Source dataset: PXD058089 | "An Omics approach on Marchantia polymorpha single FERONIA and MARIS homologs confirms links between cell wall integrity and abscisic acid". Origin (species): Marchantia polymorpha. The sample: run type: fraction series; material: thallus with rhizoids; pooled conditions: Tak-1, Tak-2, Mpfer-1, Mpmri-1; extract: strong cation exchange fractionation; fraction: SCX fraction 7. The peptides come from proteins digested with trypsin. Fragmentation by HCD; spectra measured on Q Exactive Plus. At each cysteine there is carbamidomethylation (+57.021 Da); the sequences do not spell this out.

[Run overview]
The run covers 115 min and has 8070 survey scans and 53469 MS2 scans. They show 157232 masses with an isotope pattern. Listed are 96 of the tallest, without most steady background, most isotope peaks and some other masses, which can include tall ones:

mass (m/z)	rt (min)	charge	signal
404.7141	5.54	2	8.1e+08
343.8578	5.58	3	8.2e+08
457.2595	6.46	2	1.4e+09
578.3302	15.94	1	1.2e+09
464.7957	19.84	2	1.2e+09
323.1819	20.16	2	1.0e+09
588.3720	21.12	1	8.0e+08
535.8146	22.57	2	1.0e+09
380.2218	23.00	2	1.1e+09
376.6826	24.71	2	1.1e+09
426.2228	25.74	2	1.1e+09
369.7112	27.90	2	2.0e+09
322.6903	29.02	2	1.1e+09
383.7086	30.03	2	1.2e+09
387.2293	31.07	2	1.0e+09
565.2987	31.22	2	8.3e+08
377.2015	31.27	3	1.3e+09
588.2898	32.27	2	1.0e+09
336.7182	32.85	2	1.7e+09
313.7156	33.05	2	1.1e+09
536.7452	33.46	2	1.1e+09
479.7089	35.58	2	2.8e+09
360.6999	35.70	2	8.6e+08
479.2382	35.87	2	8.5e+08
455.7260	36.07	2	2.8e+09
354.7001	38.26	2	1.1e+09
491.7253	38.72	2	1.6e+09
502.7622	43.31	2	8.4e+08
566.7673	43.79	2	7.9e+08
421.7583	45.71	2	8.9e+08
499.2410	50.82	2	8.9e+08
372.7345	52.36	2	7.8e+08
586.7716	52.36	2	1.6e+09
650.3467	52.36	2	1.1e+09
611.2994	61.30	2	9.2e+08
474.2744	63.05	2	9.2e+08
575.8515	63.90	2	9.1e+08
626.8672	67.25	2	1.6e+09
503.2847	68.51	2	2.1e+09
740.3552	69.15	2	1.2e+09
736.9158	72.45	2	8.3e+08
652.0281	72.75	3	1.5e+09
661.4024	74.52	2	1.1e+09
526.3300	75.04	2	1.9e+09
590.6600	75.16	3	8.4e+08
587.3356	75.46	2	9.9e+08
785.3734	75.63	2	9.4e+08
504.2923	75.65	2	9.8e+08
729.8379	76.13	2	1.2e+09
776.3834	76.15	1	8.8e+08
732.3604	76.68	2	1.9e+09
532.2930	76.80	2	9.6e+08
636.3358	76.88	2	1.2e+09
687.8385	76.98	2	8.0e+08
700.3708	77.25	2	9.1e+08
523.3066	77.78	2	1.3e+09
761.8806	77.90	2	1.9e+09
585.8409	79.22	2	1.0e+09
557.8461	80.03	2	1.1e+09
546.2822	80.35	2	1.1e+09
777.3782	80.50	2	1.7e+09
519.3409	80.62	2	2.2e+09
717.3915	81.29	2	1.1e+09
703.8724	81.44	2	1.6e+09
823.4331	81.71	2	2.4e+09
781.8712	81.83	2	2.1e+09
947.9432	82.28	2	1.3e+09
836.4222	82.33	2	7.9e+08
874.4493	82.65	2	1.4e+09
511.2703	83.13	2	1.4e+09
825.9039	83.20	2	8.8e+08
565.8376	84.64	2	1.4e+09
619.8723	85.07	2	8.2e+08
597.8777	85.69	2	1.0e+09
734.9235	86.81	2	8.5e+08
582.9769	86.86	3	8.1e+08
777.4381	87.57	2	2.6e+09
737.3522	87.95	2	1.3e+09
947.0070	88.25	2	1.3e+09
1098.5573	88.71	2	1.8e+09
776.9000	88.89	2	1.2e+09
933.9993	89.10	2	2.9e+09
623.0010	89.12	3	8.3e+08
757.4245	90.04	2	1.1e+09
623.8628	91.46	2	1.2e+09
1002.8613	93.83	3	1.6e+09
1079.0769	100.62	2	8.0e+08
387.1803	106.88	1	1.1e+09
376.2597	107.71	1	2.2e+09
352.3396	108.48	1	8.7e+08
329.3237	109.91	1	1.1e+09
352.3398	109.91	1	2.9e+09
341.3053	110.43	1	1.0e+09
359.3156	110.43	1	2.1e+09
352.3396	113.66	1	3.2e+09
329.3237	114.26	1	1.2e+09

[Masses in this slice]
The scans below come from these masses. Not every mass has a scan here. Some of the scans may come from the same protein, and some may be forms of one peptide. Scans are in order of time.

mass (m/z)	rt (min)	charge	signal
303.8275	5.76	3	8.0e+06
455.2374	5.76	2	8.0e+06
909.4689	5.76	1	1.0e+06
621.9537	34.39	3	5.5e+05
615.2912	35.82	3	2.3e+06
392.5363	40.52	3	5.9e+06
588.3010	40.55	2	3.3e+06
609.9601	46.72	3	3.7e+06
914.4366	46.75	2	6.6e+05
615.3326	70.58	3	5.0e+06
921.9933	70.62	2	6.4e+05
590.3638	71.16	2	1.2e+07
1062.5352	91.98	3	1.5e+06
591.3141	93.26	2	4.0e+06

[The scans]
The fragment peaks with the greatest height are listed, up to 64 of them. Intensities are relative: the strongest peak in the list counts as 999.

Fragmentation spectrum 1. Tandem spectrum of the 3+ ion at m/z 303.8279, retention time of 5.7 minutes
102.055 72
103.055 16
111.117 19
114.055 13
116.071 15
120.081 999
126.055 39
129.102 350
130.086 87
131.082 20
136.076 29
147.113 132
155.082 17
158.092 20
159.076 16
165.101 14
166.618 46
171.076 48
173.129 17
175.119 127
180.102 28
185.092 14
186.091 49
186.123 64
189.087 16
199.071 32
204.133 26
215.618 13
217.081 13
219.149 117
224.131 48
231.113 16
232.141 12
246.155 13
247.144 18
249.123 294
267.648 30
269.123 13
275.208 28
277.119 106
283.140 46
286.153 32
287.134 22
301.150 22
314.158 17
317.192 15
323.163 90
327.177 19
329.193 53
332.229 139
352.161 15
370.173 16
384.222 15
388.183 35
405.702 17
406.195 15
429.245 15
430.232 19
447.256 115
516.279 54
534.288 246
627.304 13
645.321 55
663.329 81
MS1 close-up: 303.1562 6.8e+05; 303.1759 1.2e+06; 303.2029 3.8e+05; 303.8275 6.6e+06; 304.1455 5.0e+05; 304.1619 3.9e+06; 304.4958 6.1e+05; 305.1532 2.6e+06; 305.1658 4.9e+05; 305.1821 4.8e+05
Interpretation: VFESN(deam)GKK (prob. 99%)
From: RRM domain-containing protein (AXG93_3040s1210, A0A176W113)
Peak annotations: 120.08 is Imm-F; 129.10 is y1-H2O; 249.12 is int(FE-CO); 534.29 is y5; 332.23 is y3; 147.11 is y1; 219.15 is a2; 447.26 is y4; 277.12 is int(FE); 323.16 is y6-H2O++; 130.09 is y1-NH3; 663.33 is y6; 102.06 is Imm-E; 186.12 is int(GK); 645.32 is y6-H2O; 516.28 is y5-H2O; 224.13 is y4++; 166.62 is y3++; 388.18 is int(SN(deam)GK); 199.07 is int(ES-H2O); 267.65 is y5++; 275.21 is y2; 301.15 is int(N(deam)GK); 430.23 is y4-NH3; 247.14 is b2; 405.70 is y7++; 189.09 is int(ES-CO); 429.25 is y4-H2O; 217.08 is int(ES); 215.62 is y4-NH3++

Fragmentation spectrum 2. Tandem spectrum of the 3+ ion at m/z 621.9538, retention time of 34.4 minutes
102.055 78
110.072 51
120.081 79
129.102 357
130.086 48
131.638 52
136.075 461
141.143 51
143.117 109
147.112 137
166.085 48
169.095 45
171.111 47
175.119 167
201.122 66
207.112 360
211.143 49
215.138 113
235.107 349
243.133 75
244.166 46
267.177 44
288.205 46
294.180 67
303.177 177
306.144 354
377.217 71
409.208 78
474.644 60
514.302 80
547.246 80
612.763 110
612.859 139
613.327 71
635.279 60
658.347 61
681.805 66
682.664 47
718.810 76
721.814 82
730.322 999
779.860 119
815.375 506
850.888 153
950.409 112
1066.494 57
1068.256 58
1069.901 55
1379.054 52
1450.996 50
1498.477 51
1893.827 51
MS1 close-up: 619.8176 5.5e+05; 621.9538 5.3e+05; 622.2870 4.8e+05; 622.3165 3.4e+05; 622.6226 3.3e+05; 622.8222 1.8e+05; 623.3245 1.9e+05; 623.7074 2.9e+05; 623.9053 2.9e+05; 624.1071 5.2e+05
Interpretation: YAAVPSREEAGADEDGAR (prob. 90%)
From: Uncharacterized protein (AXG93_3253s1190, A0A176WR93)
Peak annotations: 730.32 is y14++; 815.38 is y16++; 136.08 is Imm-Y; 207.11 is a2; 306.14 is b3; 235.11 is b2; 303.18 is y3; 175.12 is y1; 850.89 is y17++; 779.86 is y15++; 143.12 is int(AV-CO); 721.81 is y14-NH3++; 547.25 is y5; 102.06 is Imm-E; 171.11 is int(AV)

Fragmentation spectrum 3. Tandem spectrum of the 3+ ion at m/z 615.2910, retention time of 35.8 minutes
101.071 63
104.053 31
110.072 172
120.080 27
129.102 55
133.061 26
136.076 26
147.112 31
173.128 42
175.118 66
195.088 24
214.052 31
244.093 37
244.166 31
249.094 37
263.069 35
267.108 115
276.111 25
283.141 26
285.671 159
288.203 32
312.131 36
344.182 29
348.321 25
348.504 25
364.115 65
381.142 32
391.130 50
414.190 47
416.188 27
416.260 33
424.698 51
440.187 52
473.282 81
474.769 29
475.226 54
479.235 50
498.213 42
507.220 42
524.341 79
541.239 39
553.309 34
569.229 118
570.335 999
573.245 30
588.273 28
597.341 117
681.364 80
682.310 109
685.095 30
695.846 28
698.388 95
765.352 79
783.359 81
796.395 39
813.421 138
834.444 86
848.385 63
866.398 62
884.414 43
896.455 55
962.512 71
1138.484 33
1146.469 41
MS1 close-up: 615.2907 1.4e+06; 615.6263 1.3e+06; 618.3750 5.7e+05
Interpretation: SSHQELTTM(ox)DQPGQLR (prob. 99%)
From: RRM domain-containing protein (AXG93_3040s1210, A0A176W113)
Peak annotations: 570.34 is y5; 110.07 is Imm-H; 285.67 is y5++; 813.42 is y7; 569.23 is b5; 682.31 is b6; 698.39 is y6; 783.36 is b7; 473.28 is y4; 681.36 is y6-NH3; 765.35 is b7-H2O; 175.12 is y1; 364.12 is int(TM(ox)D); 101.07 is Imm-Q; 866.40 is b8-H2O; 896.46 is y8-CH4SO; 440.19 is b4; 391.13 is int(M(ox)DQ); 884.41 is b8; 507.22 is b9-H2O++; 1146.47 is b10; 796.40 is y7-NH3; 244.09 is int(DQ); 312.13 is b3; 263.07 is int(M(ox)D); 553.31 is y5-NH3; 416.26 is y3; 288.20 is y2; 104.05 is Imm-M; 344.18 is int(ELT); 283.14 is int(QPG); 276.11 is b5-H2O++

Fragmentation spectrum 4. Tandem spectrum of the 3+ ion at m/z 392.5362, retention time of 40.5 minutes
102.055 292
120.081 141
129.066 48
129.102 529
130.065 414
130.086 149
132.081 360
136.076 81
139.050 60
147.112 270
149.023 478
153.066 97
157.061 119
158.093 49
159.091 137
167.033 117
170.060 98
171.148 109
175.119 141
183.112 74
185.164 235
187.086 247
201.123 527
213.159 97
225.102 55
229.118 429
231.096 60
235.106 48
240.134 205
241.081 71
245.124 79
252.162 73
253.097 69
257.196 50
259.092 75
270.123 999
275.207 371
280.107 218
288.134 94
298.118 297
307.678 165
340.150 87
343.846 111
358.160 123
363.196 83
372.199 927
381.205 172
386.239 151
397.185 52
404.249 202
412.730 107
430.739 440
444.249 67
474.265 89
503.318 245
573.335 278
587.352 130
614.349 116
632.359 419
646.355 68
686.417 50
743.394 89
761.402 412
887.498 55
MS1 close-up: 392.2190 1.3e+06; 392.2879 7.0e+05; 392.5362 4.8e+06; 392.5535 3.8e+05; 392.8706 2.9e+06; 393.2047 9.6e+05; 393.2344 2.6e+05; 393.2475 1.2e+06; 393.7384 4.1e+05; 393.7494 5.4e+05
Interpretation: EWVEEVEKK (prob. 99%)
From: Amine oxidase domain-containing protein (AXG93_4034s1080, A0A176WQ61)
Peak annotations: 372.20 is y6-H2O++; 129.10 is y1-H2O; 430.74 is y7++; 632.36 is y5; 761.40 is y6; 275.21 is y2; 298.12 is b2-H2O; 102.06 is a1; 147.11 is y1; 503.32 is y4; 404.25 is y3; 381.21 is y6++; 307.68 is y5-H2O++; 386.24 is y3-H2O; 130.09 is y1-NH3; 159.09 is Imm-W; 358.16 is int(VEE); 614.35 is y5-H2O; 288.13 is a2; 743.39 is y6-H2O; 340.15 is int(VEE-H2O); 252.16 is y4++; 397.19 is b3-H2O; 257.20 is y2-H2O

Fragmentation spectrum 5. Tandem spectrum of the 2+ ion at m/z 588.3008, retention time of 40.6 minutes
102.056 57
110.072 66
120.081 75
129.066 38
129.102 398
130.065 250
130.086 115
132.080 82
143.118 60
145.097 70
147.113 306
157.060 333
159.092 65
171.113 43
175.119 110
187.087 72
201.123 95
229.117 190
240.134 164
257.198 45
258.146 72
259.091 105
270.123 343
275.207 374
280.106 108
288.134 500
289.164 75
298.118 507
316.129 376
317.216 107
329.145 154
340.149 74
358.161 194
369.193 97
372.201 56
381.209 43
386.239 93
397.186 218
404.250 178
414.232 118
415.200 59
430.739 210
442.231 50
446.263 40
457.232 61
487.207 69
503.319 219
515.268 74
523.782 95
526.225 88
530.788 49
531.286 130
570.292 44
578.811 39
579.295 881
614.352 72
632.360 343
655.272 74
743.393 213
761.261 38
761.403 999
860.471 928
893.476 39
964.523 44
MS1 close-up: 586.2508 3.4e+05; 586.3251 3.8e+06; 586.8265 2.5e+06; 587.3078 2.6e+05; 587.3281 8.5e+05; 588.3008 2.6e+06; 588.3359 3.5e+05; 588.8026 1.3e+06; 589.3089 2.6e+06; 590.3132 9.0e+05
Same neutral mass as scan 4, at another charge and at about the same time. Recurring here: that scan's y1, y2, y3, y4, y5, y6, y6++ and y7++.
Interpretation: EWVEEVEKK (prob. 99%)
From: Amine oxidase domain-containing protein (AXG93_4034s1080, A0A176WQ61)
Peak annotations: 761.40 is y6; 860.47 is y7; 579.30 is precursor-H2O++; 298.12 is b2-H2O; 288.13 is a2; 129.10 is y1-H2O; 316.13 is b2; 275.21 is y2; 632.36 is y5; 147.11 is y1; 503.32 is y4; 397.19 is b3-H2O; 743.39 is y6-H2O; 430.74 is y7++; 358.16 is int(VEE); 229.12 is int(VE); 404.25 is y3; 240.13 is int(EK-H2O); 130.09 is y1-NH3; 259.09 is int(EE); 523.78 is y8++; 201.12 is int(VE-CO); 386.24 is y3-H2O; 526.23 is b4-H2O; 655.27 is b5-H2O; 340.15 is int(VEE-H2O); 515.27 is y8-NH3++; 258.15 is int(EK); 614.35 is y5-H2O; 159.09 is Imm-W; 457.23 is int(VEEV); 415.20 is b3; 102.06 is a1; 372.20 is y6-H2O++; 257.20 is y2-H2O; 381.21 is y6++

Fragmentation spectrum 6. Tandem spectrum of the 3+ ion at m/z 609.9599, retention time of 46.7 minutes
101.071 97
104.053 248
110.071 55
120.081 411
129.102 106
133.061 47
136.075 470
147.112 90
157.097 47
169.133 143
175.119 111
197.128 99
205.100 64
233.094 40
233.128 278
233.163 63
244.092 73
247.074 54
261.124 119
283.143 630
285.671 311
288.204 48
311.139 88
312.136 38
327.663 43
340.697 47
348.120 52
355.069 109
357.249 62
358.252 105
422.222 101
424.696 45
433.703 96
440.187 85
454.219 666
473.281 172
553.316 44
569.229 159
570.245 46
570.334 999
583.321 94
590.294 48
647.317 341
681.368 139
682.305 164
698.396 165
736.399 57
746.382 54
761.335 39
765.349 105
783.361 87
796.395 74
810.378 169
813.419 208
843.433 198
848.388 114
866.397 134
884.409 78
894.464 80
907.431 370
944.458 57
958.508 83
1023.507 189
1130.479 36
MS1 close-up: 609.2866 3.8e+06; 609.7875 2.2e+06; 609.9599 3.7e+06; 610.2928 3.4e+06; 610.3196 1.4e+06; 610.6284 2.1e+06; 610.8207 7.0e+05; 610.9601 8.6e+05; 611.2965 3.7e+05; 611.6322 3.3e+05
Compared with scan 3, the neutral mass is about 15.99 Da lighter. Shared peaks include that scan's b8, y1, y2, y4, y5, y5++, y6 and y7. Moved by the same mass: scan 3's b10 to 1130.48.
Interpretation: SSHQELTTMDQPGQLR (prob. 99%)
From: RRM domain-containing protein (AXG93_3040s1210, A0A176W113)
Peak annotations: 570.33 is y5; 285.67 is y5++; 104.05 is Imm-M; 813.42 is y7; 473.28 is y4; 698.40 is y6; 569.23 is b5; 681.37 is y6-NH3; 866.40 is b8-H2O; 175.12 is y1; 765.35 is b7-H2O; 101.07 is Imm-Q; 433.70 is b8-H2O++; 783.36 is b7; 440.19 is b4; 884.41 is b8; 796.40 is y7-NH3; 944.46 is y8; 110.07 is Imm-H; 348.12 is int(TMD); 288.20 is y2; 1130.48 is b10

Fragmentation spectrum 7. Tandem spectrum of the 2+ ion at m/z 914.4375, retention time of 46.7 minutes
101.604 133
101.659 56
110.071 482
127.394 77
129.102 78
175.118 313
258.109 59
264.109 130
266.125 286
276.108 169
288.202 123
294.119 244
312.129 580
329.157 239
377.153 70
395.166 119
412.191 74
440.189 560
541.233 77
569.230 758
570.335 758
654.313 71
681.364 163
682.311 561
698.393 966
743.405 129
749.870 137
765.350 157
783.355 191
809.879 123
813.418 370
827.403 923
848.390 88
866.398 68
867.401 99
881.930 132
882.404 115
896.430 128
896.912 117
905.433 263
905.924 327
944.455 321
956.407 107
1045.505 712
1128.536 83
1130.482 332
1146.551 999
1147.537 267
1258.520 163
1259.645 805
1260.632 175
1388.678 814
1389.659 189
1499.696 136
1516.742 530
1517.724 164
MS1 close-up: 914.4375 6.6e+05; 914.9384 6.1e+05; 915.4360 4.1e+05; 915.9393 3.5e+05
Same neutral mass as scan 6, at another charge and at about the same time. Shared peaks include scan 6's b7, b10, y1, y2, y5, y6, y7 and y8.
Interpretation: SSHQELTTMDQPGQLR (prob. 99%)
From: RRM domain-containing protein (AXG93_3040s1210, A0A176W113)
Peak annotations: 1146.55 is y10; 698.39 is y6; 827.40 is y14++; 1388.68 is y12; 1259.65 is y11; 570.34 is y5; 569.23 is b5; 1045.51 is y9; 312.13 is b3; 682.31 is b6; 440.19 is b4; 1516.74 is y13; 110.07 is Imm-H; 813.42 is y7; 1130.48 is b10; 905.92 is precursor-NH3++; 944.46 is y8; 175.12 is y1; 266.13 is int(HQ); 905.43 is precursor-H2O++; 294.12 is b3-H2O; 783.36 is b7; 681.36 is y6-NH3; 765.35 is b7-H2O; 749.87 is y13-H2O++; 288.20 is y2; 395.17 is int(HQE); 1128.54 is y10-H2O; 541.23 is a5; 412.19 is a4; 377.15 is int(HQE-H2O); 866.40 is b8-H2O; 258.11 is int(QE)

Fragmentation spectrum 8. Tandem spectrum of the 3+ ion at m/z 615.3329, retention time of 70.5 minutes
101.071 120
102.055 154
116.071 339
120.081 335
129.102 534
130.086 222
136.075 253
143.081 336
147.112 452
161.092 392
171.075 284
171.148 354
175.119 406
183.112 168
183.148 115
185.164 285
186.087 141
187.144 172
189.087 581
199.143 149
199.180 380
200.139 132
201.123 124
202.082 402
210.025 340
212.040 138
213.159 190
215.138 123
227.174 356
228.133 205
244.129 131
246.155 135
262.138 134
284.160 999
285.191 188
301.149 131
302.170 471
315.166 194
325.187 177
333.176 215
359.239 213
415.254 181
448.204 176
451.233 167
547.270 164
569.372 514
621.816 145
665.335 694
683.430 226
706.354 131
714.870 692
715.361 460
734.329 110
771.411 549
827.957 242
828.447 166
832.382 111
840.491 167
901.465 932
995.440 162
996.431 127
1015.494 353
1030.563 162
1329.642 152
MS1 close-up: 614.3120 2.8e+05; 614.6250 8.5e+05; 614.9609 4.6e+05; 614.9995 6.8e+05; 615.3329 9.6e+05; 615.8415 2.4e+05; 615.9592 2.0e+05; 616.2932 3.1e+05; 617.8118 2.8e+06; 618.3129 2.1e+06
Interpretation: STLLVSNLNPEKVDADK with an M+1 precursor (prob. 99%)
From: RRM domain-containing protein (AXG93_3040s1210, A0A176W113)
Peak annotations: 284.16 is b3-H2O; 901.47 is y8; 665.34 is y12++; 714.87 is y13++; 189.09 is b2; 771.41 is y14++; 129.10 is y1-H2O; 302.17 is b3; 147.11 is y1; 202.08 is int(SN); 161.09 is a2; 199.18 is int(LL-CO); 227.17 is int(LL); 1015.49 is y9; 185.16 is int(LV-CO); 171.08 is b2-H2O; 827.96 is y15++; 130.09 is y1-NH3; 333.18 is y3; 228.13 is int(NL); 315.17 is y3-H2O; 213.16 is int(LV); 415.25 is b4; 325.19 is int(LNP); 448.20 is y4; 187.14 is int(TL-CO); 451.23 is y8++; 547.27 is y5; 102.06 is Imm-E; 621.82 is y11++; 262.14 is y2; 200.14 is int(NL-CO); 301.15 is int(VSN); 706.35 is y13-NH3++; 244.13 is y2-H2O; 215.14 is int(TL)

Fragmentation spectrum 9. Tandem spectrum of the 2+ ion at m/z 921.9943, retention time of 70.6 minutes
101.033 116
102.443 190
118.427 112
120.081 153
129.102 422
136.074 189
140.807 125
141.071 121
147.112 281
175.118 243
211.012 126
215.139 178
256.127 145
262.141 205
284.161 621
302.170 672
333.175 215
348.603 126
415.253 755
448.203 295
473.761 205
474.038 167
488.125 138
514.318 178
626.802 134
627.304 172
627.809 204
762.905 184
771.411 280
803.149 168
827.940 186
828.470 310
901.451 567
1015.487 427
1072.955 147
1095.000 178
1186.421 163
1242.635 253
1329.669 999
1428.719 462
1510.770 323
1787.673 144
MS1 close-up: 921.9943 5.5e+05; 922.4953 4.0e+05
Interpretation: STLLVSNLNPEKVDADK (prob. 99%)
From: RRM domain-containing protein (AXG93_3040s1210, A0A176W113)
Peak annotations: 1329.67 is y12; 415.25 is b4; 302.17 is b3; 284.16 is b3-H2O; 901.45 is y8; 1428.72 is y13; 1015.49 is y9; 129.10 is y1-H2O; 828.47 is b8; 448.20 is y4; 147.11 is y1; 771.41 is y14++; 1242.64 is y11; 333.18 is y3; 262.14 is y2; 827.94 is y15++; 762.91 is y14-NH3++; 215.14 is int(TL); 514.32 is b5

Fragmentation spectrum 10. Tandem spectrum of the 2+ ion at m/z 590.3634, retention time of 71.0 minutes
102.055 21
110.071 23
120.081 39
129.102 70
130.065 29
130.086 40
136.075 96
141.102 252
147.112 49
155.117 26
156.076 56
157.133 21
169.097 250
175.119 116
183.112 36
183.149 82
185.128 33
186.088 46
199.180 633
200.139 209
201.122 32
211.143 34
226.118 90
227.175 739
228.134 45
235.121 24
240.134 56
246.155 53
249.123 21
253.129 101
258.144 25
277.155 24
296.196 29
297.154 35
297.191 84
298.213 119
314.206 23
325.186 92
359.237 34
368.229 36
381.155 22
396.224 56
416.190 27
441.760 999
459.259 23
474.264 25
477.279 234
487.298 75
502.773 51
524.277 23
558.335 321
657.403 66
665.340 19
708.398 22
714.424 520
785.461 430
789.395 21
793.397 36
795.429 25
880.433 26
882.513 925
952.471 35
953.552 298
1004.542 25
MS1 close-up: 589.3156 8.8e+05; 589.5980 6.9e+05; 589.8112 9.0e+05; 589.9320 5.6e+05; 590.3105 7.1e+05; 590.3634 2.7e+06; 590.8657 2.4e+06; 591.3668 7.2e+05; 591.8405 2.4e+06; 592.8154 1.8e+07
Interpretation: LLAPAGVAQIAR (prob. 99%)
From: Amine oxidase domain-containing protein (AXG93_4034s1080, A0A176WQ61)
Peak annotations: 441.76 is y9++; 882.51 is y9; 227.18 is b2; 199.18 is a2; 714.42 is y7; 785.46 is y8; 558.34 is y5; 953.55 is y10; 141.10 is int(AP-CO); 169.10 is int(AP); 477.28 is y10++; 298.21 is b3; 175.12 is y1; 325.19 is int(PAGV); 226.12 is int(PAG); 487.30 is y4; 657.40 is y6; 240.13 is int(APA); 396.22 is int(PAGVA); 246.16 is y2; 228.13 is int(AGV); 297.15 is int(APAG); 359.24 is y3; 185.13 is int(LA); 157.13 is int(LA-CO)

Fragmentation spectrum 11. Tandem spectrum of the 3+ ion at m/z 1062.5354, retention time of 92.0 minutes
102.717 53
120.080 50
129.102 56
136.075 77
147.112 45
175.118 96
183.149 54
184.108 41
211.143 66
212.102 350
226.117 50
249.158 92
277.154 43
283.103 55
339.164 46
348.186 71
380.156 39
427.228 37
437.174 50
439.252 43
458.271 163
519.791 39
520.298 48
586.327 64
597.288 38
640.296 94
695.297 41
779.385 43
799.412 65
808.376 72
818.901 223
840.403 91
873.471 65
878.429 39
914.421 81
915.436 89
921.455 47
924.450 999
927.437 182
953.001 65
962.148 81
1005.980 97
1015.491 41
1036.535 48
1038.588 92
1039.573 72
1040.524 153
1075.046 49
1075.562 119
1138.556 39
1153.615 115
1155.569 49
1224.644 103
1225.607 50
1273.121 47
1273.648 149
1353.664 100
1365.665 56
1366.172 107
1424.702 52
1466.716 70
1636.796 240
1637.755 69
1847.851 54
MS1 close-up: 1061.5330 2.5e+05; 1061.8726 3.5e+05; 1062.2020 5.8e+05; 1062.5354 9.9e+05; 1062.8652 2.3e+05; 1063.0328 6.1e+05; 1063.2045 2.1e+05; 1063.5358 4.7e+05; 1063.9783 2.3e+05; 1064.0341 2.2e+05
Interpretation: NQALLQMQDIPSAISVM(ox)QYYSTVQPSVR with an M+2 precursor (prob. 80%) / NQALLQMQDIPSAISVM(ox)Q(deam)YYSTVQPSVR with an M+1 precursor (prob. 5%)
From: RRM domain-containing protein (AXG93_3040s1210, A0A176W113)
Peak annotations, assuming the first: 458.27 is y4; 1040.52 is precursor-CH4SO+++; 1005.98 is y18-H2O++; 175.12 is y1; 136.08 is Imm-Y; 873.47 is y8; 799.41 is b7; 586.33 is y5; 1155.57 is b10; 1036.54 is y9; 878.43 is y15-H2O++; 1138.56 is b10-NH3; 427.23 is b4

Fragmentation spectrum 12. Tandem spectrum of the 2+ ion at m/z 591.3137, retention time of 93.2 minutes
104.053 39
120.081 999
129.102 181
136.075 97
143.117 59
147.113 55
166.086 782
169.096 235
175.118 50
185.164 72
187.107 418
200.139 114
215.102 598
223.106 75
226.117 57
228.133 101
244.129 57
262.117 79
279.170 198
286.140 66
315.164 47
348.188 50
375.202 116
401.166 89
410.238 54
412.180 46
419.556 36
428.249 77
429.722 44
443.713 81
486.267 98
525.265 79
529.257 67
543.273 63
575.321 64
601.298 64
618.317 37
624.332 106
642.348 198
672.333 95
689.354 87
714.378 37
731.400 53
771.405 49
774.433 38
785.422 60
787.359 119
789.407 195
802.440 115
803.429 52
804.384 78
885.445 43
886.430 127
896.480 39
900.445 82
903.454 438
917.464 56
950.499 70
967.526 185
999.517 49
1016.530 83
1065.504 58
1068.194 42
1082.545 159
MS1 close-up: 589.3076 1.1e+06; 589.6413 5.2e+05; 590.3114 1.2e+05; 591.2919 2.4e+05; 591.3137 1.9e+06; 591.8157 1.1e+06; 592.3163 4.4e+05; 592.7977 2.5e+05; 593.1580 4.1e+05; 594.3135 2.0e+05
Interpretation: VDADKLFNLF (prob. 99%)
From: RRM domain-containing protein (AXG93_3040s1210, A0A176W113)
Peak annotations: 120.08 is Imm-F; 166.09 is y1; 215.10 is b2; 903.45 is b8; 187.11 is a2; 642.35 is b6; 279.17 is y2; 789.41 is b7; 967.53 is y8; 1082.55 is y9; 886.43 is b8-NH3; 375.20 is y3-H2O; 200.14 is int(NL-CO); 624.33 is b6-H2O; 228.13 is int(NL); 401.17 is b4; 1016.53 is b9; 443.71 is b8-NH3++; 262.12 is int(FN); 428.25 is int(ADKL); 950.50 is y8-NH3; 529.26 is b5; 286.14 is b3; 244.13 is int(DK); 771.41 is b7-H2O; 999.52 is b9-NH3; 315.16 is int(ADK); 885.45 is b8-H2O; 896.48 is y7

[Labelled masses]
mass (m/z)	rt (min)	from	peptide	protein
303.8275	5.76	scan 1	VFESN(deam)GKK	RRM domain-containing protein (A0A176W113)
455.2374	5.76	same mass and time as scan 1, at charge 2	VFESN(deam)GKK	RRM domain-containing protein (A0A176W113)
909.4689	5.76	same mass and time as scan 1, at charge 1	VFESN(deam)GKK	RRM domain-containing protein (A0A176W113)
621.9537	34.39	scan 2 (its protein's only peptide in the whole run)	YAAVPSREEAGADEDGAR	Uncharacterized protein (A0A176WR93) (rests on one peptide)
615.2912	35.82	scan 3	SSHQELTTM(ox)DQPGQLR	RRM domain-containing protein (A0A176W113)
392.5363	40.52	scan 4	EWVEEVEKK	Amine oxidase domain-containing protein (A0A176WQ61)
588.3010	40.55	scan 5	EWVEEVEKK	Amine oxidase domain-containing protein (A0A176WQ61)
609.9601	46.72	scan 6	SSHQELTTMDQPGQLR	RRM domain-containing protein (A0A176W113)
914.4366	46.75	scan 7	SSHQELTTMDQPGQLR	RRM domain-containing protein (A0A176W113)
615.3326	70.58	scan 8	STLLVSNLNPEKVDADK with an M+1 precursor	RRM domain-containing protein (A0A176W113)
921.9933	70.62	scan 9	STLLVSNLNPEKVDADK	RRM domain-containing protein (A0A176W113)
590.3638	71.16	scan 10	LLAPAGVAQIAR	Amine oxidase domain-containing protein (A0A176WQ61)
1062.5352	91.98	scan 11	NQALLQMQDIPSAISVM(ox)QYYSTVQPSVR with an M+2 precursor (uncertain)	RRM domain-containing protein (A0A176W113)
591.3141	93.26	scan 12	VDADKLFNLF	RRM domain-containing protein (A0A176W113)

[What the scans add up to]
- Scans 1, 3, 6, 7, 8, 9, 11 and 12: 5 peptides of RRM domain-containing protein (AXG93_3040s1210, A0A176W113). These scans cover residues 117-144, 153-168, 384-405 and 525-532 of its 571 residues.
- Scans 4, 5 and 10: 2 peptides of Amine oxidase domain-containing protein (AXG93_4034s1080, A0A176WQ61). These scans cover residues 342-350 and 539-550 of its 761 residues.